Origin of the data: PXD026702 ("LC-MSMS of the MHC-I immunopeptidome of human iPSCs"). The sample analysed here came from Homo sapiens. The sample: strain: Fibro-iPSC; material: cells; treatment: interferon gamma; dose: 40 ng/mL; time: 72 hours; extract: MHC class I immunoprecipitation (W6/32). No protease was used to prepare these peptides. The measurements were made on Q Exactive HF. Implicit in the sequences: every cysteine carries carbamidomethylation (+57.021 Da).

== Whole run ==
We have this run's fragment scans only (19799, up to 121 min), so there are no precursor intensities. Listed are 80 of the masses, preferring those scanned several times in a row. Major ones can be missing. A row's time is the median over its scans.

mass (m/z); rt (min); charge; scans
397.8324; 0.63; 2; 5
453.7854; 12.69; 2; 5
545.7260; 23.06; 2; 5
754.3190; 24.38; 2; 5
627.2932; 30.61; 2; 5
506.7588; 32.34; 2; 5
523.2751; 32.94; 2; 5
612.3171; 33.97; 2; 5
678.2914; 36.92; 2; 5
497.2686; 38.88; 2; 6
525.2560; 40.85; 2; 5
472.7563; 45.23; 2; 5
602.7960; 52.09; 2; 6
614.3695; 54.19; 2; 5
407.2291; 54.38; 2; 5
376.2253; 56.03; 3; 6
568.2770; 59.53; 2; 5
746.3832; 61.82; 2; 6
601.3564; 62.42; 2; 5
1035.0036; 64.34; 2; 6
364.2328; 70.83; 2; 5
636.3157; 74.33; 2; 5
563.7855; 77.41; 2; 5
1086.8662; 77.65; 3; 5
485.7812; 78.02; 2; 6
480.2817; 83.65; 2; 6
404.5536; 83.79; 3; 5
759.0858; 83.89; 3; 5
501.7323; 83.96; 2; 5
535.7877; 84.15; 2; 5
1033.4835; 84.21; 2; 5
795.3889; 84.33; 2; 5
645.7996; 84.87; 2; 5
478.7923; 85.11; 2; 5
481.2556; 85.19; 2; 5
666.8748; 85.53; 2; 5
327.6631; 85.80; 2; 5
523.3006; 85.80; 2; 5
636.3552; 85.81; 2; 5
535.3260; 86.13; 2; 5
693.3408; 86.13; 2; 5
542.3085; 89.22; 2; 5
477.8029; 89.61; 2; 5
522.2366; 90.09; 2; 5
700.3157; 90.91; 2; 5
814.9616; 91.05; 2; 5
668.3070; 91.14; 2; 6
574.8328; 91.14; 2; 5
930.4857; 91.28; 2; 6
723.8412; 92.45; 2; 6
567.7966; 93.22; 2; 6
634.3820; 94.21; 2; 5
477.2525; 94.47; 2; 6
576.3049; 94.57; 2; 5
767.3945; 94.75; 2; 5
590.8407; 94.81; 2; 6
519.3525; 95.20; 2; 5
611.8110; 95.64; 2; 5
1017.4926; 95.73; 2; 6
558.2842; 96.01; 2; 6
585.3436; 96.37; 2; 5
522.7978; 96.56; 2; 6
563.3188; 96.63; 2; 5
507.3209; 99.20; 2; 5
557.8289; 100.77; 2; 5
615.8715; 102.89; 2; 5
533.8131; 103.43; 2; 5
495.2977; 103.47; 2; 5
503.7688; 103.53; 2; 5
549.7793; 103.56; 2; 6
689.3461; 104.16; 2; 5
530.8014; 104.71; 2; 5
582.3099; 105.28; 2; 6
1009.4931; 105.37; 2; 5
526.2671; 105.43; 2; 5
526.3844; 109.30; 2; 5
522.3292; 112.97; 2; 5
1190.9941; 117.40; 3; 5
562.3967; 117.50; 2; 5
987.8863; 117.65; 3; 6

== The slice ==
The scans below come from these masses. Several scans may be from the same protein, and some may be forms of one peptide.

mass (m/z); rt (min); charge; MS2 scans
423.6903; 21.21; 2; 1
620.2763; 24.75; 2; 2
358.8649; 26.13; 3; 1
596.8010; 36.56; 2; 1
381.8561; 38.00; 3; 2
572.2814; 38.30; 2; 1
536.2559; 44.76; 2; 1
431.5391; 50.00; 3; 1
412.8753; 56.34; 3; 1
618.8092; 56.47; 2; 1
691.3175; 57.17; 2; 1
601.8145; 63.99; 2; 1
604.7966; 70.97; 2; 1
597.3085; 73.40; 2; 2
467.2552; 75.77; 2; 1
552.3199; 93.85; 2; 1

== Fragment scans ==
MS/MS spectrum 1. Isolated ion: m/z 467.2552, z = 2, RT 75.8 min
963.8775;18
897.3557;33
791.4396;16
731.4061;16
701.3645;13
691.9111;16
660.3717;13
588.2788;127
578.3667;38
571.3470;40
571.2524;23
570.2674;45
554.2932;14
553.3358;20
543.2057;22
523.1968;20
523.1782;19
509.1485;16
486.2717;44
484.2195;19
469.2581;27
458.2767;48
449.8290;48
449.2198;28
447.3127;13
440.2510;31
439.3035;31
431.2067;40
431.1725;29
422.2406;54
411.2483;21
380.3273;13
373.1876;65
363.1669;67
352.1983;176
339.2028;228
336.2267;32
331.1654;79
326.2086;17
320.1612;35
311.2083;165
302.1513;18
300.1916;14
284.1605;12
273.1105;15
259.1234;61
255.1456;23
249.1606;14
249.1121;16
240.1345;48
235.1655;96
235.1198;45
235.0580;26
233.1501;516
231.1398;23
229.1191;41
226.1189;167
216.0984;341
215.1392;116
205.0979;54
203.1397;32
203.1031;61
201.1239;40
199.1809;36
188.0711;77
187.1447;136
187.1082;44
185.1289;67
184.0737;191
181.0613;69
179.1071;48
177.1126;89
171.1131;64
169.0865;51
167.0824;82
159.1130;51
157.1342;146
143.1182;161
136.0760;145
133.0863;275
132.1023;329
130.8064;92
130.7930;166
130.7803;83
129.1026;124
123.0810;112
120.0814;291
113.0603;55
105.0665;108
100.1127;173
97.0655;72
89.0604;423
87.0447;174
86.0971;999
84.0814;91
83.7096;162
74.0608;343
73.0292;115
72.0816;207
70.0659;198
Peptide candidates:
1. SQFPGAITL, probability 0.99
Annotation:
ion	m/z
P immonium	70.0659
T immonium	74.0608
L/I immonium	86.0971
F immonium	120.0814
y1	132.1023
y2-18	215.1392
b2	216.0984
int PGA	226.1189
y2	233.1501
int FPG	302.1513
int PGAI	339.2028
b3	363.1669
int QFP	373.1876
int PGAIT	440.2510
y6-18	553.3358
b6-18	570.2674
b6-17	571.2524
y6	571.3470
b6	588.2788
b7	701.3645

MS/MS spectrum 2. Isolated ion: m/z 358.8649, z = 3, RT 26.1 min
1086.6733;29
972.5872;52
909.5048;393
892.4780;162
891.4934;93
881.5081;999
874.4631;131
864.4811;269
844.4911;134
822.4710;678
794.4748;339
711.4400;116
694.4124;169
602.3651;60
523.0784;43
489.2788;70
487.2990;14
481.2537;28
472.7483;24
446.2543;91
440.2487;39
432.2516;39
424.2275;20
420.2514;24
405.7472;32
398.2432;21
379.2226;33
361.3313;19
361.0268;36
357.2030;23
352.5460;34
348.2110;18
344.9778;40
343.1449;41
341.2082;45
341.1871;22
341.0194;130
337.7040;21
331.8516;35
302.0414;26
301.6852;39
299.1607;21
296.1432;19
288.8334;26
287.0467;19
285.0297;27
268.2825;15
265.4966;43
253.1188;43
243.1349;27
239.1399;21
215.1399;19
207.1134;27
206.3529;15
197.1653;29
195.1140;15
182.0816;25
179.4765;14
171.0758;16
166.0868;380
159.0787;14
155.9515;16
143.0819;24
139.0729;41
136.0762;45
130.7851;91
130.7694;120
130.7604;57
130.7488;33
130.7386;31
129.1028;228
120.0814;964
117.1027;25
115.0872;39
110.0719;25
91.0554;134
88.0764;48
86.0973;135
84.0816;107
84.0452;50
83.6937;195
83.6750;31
Peptide candidates: no reliable match

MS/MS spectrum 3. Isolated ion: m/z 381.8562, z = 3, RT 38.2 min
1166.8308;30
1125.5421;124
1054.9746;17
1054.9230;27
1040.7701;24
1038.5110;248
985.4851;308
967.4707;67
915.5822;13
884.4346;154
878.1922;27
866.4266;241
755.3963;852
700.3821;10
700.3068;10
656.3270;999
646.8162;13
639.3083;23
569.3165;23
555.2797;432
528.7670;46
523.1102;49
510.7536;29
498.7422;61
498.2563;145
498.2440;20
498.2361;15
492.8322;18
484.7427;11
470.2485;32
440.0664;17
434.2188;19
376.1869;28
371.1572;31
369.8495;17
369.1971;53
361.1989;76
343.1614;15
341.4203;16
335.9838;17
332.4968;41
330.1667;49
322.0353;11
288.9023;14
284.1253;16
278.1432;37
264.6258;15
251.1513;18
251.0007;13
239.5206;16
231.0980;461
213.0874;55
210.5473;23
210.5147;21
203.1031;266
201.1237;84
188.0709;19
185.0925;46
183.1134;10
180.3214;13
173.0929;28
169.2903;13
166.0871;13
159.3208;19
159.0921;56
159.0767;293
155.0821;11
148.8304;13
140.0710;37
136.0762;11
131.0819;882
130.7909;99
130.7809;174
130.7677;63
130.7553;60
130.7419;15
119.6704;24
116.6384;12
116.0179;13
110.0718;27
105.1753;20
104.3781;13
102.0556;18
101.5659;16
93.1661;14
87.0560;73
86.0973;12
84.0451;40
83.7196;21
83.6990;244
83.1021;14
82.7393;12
Peptide candidates:
1. SATEVTGHRW, probability 0.99
Annotation:
ion	m/z
E-18 immonium	84.0451
E immonium	102.0556
H immonium	110.0718
a2	131.0819
int AT-18	155.0821
b2	159.0767
W immonium	159.0921
int AT	173.0929
int VT-18	183.1134
int VT	201.1237
int TE-28	203.1031
int TE-18	213.0874
int TE	231.0980
y4^2	278.1432
int TEV	330.1667
y2	361.1989
y6-18^2	369.1971
b4-18	371.1572
y3	498.2563
y9^2	528.7670
y4	555.2797
y5	656.3270
y6	755.3963
y7-18	866.4266
y7	884.4346
y8-18	967.4707
y8	985.4851
y9-18	1038.5110

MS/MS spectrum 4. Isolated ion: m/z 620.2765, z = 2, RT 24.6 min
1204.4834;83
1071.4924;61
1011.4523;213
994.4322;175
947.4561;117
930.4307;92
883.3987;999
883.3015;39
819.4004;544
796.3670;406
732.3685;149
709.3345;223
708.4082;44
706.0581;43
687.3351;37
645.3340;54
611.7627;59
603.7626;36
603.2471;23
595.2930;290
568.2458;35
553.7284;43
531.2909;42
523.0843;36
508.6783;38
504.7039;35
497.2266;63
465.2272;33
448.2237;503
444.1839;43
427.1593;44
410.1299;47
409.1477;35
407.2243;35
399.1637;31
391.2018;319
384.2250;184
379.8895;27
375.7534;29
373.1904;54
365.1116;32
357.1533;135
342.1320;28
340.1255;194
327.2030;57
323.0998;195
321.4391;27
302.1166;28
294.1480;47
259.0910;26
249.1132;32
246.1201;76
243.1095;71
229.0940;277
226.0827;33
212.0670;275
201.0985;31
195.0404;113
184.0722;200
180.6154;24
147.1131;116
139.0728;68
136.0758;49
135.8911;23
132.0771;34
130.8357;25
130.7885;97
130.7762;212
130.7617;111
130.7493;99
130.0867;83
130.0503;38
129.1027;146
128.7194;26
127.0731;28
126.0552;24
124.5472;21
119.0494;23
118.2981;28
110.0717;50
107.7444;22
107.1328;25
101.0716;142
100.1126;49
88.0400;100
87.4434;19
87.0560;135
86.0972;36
Peptide candidates:
1. NNQSSNFGPM[Oxidation]K, probability 0.99
Annotation:
ion	m/z
a1	87.0560
Q immonium	101.0716
y1-18	129.1027
y1-17	130.0867
y1	147.1131
a2	201.0985
b2-17	212.0670
b2	229.0940
int NQ	243.1095
y2	294.1480
int GPM[Oxidation]	302.1166
y3-64	327.2030
b3-17	340.1255
b3	357.1533
y3-18	373.1904
y4-64	384.2250
y3	391.2018
b4-17	427.1593
b4	444.1839
y4	448.2237
y9-18^2	497.2266
y5-64	531.2909
y5	595.2930
precursor-17^2	611.7627
y6-64	645.3340
y6	709.3345
y7-64	732.3685
y7	796.3670
y8-64	819.4004
y8	883.3987
y9-64	947.4561
y9-17	994.4322
y9	1011.4523

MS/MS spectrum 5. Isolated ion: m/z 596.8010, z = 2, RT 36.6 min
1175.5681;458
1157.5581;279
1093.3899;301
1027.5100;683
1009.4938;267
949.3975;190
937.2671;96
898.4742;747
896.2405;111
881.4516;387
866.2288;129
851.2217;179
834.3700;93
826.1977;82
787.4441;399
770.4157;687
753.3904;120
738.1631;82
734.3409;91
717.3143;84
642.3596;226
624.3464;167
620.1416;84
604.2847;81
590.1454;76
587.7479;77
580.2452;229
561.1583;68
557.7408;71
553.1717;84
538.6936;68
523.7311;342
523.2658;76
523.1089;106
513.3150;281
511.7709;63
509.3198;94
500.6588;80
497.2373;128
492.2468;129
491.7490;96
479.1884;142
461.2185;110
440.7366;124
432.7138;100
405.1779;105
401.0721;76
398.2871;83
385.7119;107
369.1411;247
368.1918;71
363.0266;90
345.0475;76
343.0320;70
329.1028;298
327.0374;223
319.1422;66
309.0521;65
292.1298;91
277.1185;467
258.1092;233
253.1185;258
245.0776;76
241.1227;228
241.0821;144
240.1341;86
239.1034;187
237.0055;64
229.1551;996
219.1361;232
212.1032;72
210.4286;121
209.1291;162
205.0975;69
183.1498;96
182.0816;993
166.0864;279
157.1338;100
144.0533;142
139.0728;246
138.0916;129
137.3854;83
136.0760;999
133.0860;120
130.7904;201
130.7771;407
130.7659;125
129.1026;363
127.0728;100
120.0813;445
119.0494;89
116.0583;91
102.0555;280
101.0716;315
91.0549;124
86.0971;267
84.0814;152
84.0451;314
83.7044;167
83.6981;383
Peptide candidates:
1. RKLDEQQEF, probability 0.99
Annotation:
ion	m/z
E-18 immonium	84.0451
K-17 immonium	84.0814
L/I immonium	86.0971
Q immonium	101.0716
E immonium	102.0555
F immonium	120.0813
y1	166.0864
y2-18	277.1185
b6^2	385.7119
b3	398.2871
y3-18	405.1779
b7-18^2	440.7366
b4	513.3150
b5-18	624.3464
b5	642.3596
b6-17	753.3904
b6	770.4157
b7-17	881.4516
b7	898.4742
b8	1027.5100

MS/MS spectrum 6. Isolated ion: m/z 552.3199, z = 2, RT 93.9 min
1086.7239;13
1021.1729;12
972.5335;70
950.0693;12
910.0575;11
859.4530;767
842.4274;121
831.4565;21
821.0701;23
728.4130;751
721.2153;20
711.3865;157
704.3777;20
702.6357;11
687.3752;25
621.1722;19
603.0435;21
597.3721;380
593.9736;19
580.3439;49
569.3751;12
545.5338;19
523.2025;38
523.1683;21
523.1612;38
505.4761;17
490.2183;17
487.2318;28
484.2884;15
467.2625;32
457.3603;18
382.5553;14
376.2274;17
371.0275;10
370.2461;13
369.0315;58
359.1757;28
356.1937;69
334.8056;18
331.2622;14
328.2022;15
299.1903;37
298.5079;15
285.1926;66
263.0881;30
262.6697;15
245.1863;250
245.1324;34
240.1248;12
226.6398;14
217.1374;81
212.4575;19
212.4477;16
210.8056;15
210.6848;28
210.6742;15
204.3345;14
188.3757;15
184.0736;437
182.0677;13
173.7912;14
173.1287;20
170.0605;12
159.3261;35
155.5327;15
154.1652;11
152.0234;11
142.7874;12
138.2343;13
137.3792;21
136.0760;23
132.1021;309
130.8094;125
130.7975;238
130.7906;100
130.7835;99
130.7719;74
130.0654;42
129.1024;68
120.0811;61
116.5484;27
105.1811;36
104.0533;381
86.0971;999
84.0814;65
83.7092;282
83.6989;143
Peptide candidates:
1. KLQNIMMLL, probability 0.99
Annotation:
ion	m/z
K-17 immonium	84.0814
L/I immonium	86.0971
M immonium	104.0533
y1	132.1021
int IM-28	217.1374
int IM	245.1324
y2	245.1863
int MM	263.0881
b5^2	299.1903
b6-17^2	356.1937
int NIM	359.1757
b3	370.2461
y3	376.2274
b4-17	467.2625
b4	484.2884
int QNIM	487.2318
int NIMM	490.2183
a5	569.3751
b5-17	580.3439
b5	597.3721
b6-17	711.3865
b6	728.4130
a7	831.4565
b7-17	842.4274
b7	859.4530
b8	972.5335

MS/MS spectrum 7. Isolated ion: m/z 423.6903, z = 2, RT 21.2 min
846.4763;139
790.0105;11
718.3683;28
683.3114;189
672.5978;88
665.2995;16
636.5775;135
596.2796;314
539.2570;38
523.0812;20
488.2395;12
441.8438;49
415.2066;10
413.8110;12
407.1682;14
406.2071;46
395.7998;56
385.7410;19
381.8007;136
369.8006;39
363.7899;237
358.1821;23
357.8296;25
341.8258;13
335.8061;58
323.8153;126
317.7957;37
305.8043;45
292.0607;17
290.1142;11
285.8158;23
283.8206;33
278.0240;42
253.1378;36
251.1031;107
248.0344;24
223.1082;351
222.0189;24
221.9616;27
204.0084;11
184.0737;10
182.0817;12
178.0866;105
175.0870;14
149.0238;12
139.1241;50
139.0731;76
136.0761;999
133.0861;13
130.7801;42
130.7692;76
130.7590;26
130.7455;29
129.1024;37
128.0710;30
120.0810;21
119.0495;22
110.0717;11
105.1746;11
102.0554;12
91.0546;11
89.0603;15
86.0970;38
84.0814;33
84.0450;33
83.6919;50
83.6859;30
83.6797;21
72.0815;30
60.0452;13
Peptide candidates:
1. YSGGSRGY, probability 0.98
Annotation:
ion	m/z
S immonium	60.0452
Y immonium	136.0761
y1	182.0817
a2	223.1082
b2	251.1031
b3-18	290.1142
int GGSR	358.1821
y5	539.2570
y6	596.2796
b7	665.2995
y7	683.3114

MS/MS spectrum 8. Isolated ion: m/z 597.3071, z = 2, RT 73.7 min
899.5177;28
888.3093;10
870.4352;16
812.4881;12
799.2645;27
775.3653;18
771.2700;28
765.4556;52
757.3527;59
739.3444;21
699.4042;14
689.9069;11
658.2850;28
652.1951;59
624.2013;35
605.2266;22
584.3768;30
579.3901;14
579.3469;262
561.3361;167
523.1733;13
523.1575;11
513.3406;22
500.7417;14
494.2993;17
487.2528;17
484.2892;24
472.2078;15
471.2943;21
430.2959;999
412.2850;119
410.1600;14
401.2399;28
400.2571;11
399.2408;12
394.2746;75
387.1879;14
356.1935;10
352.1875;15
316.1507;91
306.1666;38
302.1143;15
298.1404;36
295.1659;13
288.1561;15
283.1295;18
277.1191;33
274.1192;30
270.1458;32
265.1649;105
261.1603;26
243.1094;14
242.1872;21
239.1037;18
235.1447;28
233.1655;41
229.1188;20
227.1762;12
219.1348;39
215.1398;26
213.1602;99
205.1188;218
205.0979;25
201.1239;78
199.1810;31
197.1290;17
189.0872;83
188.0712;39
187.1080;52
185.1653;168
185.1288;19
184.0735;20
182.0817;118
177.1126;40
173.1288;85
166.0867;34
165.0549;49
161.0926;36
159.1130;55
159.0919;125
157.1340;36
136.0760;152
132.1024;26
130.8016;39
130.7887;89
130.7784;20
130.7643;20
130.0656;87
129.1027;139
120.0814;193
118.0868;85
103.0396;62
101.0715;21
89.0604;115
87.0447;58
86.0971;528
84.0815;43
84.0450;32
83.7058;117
Peptide candidates:
1. VLWSDSSITSV, probability 0.99
Annotation:
ion	m/z
L/I immonium	86.0971
y1	118.0868
W immonium	159.0919
a2	185.1653
y2-18	187.1080
y2	205.1188
b2	213.1602
y3-18	288.1561
y3	306.1666
b3	399.2408
y4-18	401.2399
b7-18	757.3527
b7	775.3653
b8-18	870.4352

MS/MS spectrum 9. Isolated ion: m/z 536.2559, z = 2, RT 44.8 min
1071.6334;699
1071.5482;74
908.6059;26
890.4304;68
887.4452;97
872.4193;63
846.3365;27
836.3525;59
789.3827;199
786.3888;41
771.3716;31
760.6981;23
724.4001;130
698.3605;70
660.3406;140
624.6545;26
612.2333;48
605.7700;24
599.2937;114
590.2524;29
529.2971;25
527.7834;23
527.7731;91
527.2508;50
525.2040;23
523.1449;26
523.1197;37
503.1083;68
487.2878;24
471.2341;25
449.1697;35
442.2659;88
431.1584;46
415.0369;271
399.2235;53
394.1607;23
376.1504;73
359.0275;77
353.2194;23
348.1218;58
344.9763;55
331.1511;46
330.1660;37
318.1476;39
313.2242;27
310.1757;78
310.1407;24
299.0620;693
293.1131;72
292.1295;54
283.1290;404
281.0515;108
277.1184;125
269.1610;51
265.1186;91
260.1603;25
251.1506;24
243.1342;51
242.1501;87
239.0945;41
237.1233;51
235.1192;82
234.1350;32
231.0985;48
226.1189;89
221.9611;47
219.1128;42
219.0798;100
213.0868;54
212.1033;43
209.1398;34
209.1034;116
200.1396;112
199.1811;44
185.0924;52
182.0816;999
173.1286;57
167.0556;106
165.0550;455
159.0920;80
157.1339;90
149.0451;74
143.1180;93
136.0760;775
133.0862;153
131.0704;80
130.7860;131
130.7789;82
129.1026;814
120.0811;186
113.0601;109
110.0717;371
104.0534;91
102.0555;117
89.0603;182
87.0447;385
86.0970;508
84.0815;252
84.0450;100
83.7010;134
Peptide candidates:
1. AKLESMETY, probability 0.99
Annotation:
ion	m/z
E-18 immonium	84.0450
K-17 immonium	84.0815
L/I immonium	86.0970
E immonium	102.0555
M immonium	104.0534
Y immonium	136.0760
y1	182.0816
b2	200.1396
y2-18	265.1186
y2	283.1290
b3	313.2242
int LES	330.1660
int ESM	348.1218
y3-18	394.1607
b4	442.2659
int SMET	449.1697
y4-18	525.2040
precursor-18^2	527.2508
b5	529.2971
y5-18	612.2333
b6	660.3406
b7-18	771.3716
b7	789.3827
b8-18	872.4193
b8	890.4304

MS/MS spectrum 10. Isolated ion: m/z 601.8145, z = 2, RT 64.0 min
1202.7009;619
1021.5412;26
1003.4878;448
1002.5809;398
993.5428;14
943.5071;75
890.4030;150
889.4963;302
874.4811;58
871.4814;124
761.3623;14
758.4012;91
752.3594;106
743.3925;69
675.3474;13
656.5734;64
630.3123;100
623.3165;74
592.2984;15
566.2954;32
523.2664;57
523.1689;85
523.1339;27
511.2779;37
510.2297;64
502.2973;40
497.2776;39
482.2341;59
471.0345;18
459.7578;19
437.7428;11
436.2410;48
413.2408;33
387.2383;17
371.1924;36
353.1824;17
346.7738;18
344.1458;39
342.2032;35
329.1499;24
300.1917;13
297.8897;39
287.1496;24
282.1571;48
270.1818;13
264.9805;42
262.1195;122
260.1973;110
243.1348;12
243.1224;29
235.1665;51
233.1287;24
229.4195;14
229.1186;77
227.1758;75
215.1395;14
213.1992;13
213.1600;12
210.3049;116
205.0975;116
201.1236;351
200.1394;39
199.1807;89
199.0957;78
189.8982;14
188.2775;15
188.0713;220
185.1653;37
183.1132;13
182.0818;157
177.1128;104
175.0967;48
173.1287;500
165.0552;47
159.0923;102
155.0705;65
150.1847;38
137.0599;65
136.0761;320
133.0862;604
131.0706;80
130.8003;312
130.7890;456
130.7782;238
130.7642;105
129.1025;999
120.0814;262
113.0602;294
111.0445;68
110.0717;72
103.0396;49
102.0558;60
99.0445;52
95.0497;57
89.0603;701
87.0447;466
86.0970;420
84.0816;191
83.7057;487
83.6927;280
Peptide candidates:
1. AKIERFEFY, probability 0.99
Annotation:
ion	m/z
K-17 immonium	84.0816
L/I immonium	86.0970
E immonium	102.0558
F immonium	120.0814
Y immonium	136.0761
y1	182.0818
b2-17	183.1132
b2	200.1394
y2	329.1499
b7^2	437.7428
b8^2	511.2779
y8^2	566.2954
y5	761.3623
b7	874.4811
y6	890.4030
y7	1003.4878
b8	1021.5412

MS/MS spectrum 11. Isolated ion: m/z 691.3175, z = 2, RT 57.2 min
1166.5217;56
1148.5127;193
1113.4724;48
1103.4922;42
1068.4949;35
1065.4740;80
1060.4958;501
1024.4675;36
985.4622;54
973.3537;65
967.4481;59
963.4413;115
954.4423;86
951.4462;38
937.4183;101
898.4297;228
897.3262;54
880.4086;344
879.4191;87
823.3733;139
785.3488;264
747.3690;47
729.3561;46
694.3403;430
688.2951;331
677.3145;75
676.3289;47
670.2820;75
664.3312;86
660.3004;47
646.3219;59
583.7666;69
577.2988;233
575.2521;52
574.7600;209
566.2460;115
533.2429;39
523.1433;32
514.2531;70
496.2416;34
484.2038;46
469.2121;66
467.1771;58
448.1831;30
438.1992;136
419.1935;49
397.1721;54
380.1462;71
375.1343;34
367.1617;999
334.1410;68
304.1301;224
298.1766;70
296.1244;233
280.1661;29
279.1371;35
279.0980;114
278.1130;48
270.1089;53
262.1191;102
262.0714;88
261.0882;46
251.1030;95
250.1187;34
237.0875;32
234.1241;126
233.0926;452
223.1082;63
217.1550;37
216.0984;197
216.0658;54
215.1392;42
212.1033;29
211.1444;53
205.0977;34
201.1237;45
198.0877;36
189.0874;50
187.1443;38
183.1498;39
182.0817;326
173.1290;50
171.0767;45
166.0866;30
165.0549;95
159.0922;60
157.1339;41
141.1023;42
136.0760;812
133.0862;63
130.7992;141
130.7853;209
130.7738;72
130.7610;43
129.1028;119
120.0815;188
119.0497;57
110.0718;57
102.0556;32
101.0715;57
Peptide candidates:
1. YSAPPGDPLSTNY, probability 0.99
Annotation:
ion	m/z
Y immonium	136.0760
int ST-18	171.0767
int LS-28	173.1290
y1	182.0817
int PL-28	183.1498
int ST	189.0874
int TN-18	198.0877
int LS	201.1237
int PL	211.1444
int TN	216.0984
a2	223.1082
b2-18	233.0926
b2	251.1030
int PGD	270.1089
y2-18	278.1130
y2-17	279.0980
int PLS-18	280.1661
y2	296.1244
int PLS	298.1766
b3-18	304.1301
int PPGD	367.1617
y3-17	380.1462
y3	397.1721
b4	419.1935
y4-17	467.1771
y4	484.2038
int PPGDPL	577.2988
a7	660.3004
b7-18	670.2820
y6-18	676.3289
y6-17	677.3145
b7	688.2951
y6	694.3403
b8	785.3488
b9	898.4297
y9	963.4413
b10-18	967.4481
b10	985.4622
y10	1060.4958
b11-18	1068.4949

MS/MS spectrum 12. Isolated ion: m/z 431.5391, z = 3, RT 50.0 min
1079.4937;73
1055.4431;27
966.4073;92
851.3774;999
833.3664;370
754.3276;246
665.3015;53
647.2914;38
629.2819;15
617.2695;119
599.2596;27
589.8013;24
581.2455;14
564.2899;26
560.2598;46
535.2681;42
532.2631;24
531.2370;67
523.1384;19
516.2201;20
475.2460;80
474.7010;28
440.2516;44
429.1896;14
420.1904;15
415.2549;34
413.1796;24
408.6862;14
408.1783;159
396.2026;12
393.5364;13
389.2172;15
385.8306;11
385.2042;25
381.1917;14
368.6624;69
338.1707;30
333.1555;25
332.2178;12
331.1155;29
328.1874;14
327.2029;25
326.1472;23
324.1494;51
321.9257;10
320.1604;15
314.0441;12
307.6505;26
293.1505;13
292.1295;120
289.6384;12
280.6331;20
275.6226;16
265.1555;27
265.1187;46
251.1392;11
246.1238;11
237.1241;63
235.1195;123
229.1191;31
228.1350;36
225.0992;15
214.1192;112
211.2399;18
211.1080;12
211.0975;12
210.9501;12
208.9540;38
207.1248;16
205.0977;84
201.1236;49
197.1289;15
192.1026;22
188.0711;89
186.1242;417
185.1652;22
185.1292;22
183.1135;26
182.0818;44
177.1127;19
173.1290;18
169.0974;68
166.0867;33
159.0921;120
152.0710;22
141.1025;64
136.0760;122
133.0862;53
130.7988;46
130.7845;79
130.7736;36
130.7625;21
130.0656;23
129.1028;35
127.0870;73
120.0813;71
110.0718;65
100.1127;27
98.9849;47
Peptide candidates:
1. NVLDPHTSHSW, probability 0.99
Annotation:
ion	m/z
H immonium	110.0718
W immonium	159.0921
a2	186.1242
int LD-28	201.1236
y1	205.0977
int PH-28	207.1248
b2	214.1192
int SH	225.0992
int LD	229.1191
int PH	235.1195
y2	292.1295
int HTS	326.1472
b3	327.2029
int VLD	328.1874
y6-18^2	368.6624
int TSHS	413.1796
y3	429.1896
y8-18^2	474.7010
y4	516.2201
int PHTSH	560.2598
y5-18	599.2596
y5	617.2695
int PHTSHS	647.2914
y6	754.3276
y7-18	833.3664
y7	851.3774
y8	966.4073
y9	1079.4937

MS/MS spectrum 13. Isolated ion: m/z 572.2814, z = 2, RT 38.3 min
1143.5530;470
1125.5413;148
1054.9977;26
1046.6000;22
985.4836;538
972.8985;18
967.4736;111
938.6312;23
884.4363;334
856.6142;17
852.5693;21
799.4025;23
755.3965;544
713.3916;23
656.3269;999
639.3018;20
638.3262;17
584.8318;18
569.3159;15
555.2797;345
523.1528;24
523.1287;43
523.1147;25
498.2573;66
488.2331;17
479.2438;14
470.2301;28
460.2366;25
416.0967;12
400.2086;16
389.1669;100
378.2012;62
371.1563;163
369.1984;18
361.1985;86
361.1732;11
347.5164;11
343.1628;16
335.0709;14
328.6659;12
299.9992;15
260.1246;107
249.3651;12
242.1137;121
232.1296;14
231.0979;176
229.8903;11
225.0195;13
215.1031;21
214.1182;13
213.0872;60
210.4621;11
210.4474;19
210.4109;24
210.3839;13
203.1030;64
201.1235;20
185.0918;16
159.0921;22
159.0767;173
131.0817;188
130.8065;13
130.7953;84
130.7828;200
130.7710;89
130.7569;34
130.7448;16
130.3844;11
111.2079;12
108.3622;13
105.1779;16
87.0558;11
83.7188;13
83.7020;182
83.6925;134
The same neutral mass as scan 3, in a different charge state and at about the same time. Recurring here: scan 3's b2, y2, y3, y4, y5, y6, y7 and y8.
Peptide candidates:
1. SATEVTGHRW, probability 0.99
Annotation:
ion	m/z
a2	131.0817
b2	159.0767
W immonium	159.0921
int VT	201.1235
int TE-28	203.1030
int TE-18	213.0872
int TE	231.0979
a3	232.1296
b3-18	242.1137
b3	260.1246
y5^2	328.6659
a4	361.1732
y2	361.1985
y6-18^2	369.1984
b4-18	371.1563
y6^2	378.2012
b4	389.1669
b5	488.2331
y3	498.2573
y4	555.2797
y5-17	639.3018
y5	656.3269
y6	755.3965
y7	884.4363
y8-18	967.4736
y8	985.4836
precursor	1143.5530

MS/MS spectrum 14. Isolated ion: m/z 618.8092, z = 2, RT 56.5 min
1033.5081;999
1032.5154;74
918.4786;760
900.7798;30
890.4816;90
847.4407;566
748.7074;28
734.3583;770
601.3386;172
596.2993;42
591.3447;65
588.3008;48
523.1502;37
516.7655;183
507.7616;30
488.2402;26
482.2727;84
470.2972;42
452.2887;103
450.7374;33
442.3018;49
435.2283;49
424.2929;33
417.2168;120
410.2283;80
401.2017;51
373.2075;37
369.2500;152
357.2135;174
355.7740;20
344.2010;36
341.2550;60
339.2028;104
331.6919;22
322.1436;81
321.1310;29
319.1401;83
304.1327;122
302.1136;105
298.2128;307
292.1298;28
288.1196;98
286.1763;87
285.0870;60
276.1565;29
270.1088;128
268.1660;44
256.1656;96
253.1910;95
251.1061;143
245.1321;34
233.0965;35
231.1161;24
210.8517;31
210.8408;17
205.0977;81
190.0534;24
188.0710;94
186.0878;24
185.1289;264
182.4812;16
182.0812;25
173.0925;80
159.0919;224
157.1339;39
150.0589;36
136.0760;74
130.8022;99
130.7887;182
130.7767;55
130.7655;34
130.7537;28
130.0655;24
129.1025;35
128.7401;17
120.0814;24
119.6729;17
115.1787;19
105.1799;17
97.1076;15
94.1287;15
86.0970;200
Peptide candidates:
1. RPIDHDLANW, probability 0.98
Annotation:
ion	m/z
L/I immonium	86.0970
W immonium	159.0919
y1	205.0977
y2-17	302.1136
y2	319.1401
b8-18^2	450.7374
b4	482.2727
b9-18^2	507.7616
b9^2	516.7655
b6	734.3583
b7	847.4407
a8	890.4816
b8	918.4786
b9	1032.5154

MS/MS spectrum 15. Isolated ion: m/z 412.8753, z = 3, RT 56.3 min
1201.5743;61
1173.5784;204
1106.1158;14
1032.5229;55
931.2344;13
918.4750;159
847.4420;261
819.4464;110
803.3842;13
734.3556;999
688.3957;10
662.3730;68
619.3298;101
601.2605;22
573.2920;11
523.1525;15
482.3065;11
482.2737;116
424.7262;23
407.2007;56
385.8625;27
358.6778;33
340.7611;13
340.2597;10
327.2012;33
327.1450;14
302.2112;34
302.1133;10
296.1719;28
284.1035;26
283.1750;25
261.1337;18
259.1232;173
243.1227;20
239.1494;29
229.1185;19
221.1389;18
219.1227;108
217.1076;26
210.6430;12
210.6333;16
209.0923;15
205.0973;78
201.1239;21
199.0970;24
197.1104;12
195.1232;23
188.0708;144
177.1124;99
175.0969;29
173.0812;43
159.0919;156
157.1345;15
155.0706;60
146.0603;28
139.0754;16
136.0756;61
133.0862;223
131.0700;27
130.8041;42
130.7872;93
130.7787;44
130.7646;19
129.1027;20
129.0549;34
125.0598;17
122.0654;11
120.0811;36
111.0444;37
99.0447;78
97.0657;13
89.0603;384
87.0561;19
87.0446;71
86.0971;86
The same neutral mass as scan 14, at another charge and at about the same time. Shared peaks include that scan's b4, b6, b7, b8, b9 and y1.
Peptide candidates:
1. RPIDHDLANW, probability 0.99
Annotation:
ion	m/z
L/I immonium	86.0971
N immonium	87.0561
W immonium	159.0919
int ID-28	201.1239
y1	205.0973
int ID	229.1185
y2-17	302.1133
b6-18^2	358.6778
precursor-17^3	407.2007
b4	482.2737
y5-17	601.2605
b5	619.3298
b6	734.3556
a7	819.4464
b7	847.4420
b8	918.4750
b9	1032.5229

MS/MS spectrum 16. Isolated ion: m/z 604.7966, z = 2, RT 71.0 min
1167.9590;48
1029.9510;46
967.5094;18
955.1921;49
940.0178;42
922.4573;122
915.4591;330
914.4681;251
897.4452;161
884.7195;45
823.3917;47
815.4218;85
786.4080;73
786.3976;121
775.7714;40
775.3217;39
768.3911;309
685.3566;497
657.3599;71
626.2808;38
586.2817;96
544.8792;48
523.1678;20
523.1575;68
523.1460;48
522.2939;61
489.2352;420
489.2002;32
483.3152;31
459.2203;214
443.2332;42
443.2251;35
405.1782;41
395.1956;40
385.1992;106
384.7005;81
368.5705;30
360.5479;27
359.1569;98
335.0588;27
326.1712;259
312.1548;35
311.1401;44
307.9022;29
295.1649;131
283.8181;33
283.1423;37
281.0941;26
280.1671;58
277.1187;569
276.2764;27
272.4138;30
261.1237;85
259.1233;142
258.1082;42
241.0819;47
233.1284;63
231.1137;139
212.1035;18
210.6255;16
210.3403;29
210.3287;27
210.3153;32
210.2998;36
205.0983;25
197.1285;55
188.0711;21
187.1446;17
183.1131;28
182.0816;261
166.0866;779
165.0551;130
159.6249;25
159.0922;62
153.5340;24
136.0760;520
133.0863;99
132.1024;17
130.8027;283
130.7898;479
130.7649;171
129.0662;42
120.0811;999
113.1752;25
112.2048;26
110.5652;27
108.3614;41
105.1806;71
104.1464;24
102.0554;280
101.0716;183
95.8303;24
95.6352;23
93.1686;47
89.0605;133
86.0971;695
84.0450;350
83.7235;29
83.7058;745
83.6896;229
Peptide candidates:
1. YPIDPVTQEF, probability 0.99
Annotation:
ion	m/z
E-18 immonium	84.0450
L/I immonium	86.0971
Q immonium	101.0716
E immonium	102.0554
F immonium	120.0811
Y immonium	136.0760
y1	166.0866
int PV	197.1285
a2	233.1284
int QE	258.1082
b2	261.1237
y2-18	277.1187
int DPV	312.1548
int PID	326.1712
int TQE	359.1569
y3-18	405.1782
b4	489.2352
int PIDPV	522.2939
a6	657.3599
b6	685.3566
b7-18	768.3911
b7	786.4080
b8-17	897.4452
b8	914.4681

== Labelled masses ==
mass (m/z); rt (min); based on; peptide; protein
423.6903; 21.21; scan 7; YSGGSRGY; HNRNPA1
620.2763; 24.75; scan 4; NNQSSNFGPM[Oxidation]K; HNRNPA1 (or a close relative)
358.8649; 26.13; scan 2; unknown; -
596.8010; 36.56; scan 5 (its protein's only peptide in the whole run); RKLDEQQEF; HMBS (rests on one peptide)
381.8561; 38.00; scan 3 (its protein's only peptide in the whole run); SATEVTGHRW; BSG (rests on one peptide)
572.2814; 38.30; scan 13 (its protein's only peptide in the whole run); SATEVTGHRW; BSG (rests on one peptide)
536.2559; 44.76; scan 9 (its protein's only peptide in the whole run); AKLESMETY; IREB2 (rests on one peptide)
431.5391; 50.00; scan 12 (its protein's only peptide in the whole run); NVLDPHTSHSW; KDM3B (rests on one peptide)
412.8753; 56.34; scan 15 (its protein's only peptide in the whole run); RPIDHDLANW; BCAR1 (rests on one peptide)
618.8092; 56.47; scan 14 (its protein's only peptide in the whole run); RPIDHDLANW; BCAR1 (rests on one peptide)
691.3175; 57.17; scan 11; YSAPPGDPLSTNY; NFE2L1
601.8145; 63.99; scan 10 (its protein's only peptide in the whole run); AKIERFEFY; FUOM (rests on one peptide)
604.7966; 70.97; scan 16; YPIDPVTQEF; HELLS
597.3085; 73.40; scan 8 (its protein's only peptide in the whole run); VLWSDSSITSV; ZCCHC14 (rests on one peptide)
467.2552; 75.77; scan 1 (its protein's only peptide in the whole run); SQFPGAITL; OVCA2 (rests on one peptide)
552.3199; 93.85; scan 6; KLQNIMMLL; HELLS

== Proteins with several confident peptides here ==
- Scans 4 and 7: 2 peptides of Heterogeneous nuclear ribonucleoprotein A1 (HNRNPA1, P09651). These scans cover residues 260-267 and 319-329 of its 372 residues. 1 of the peptides could also come from a close relative.
- Scans 6 and 16: 2 peptides of Lymphoid-specific helicase (HELLS, Q9NRZ9). These scans cover residues 559-567 and 579-588 of its 838 residues.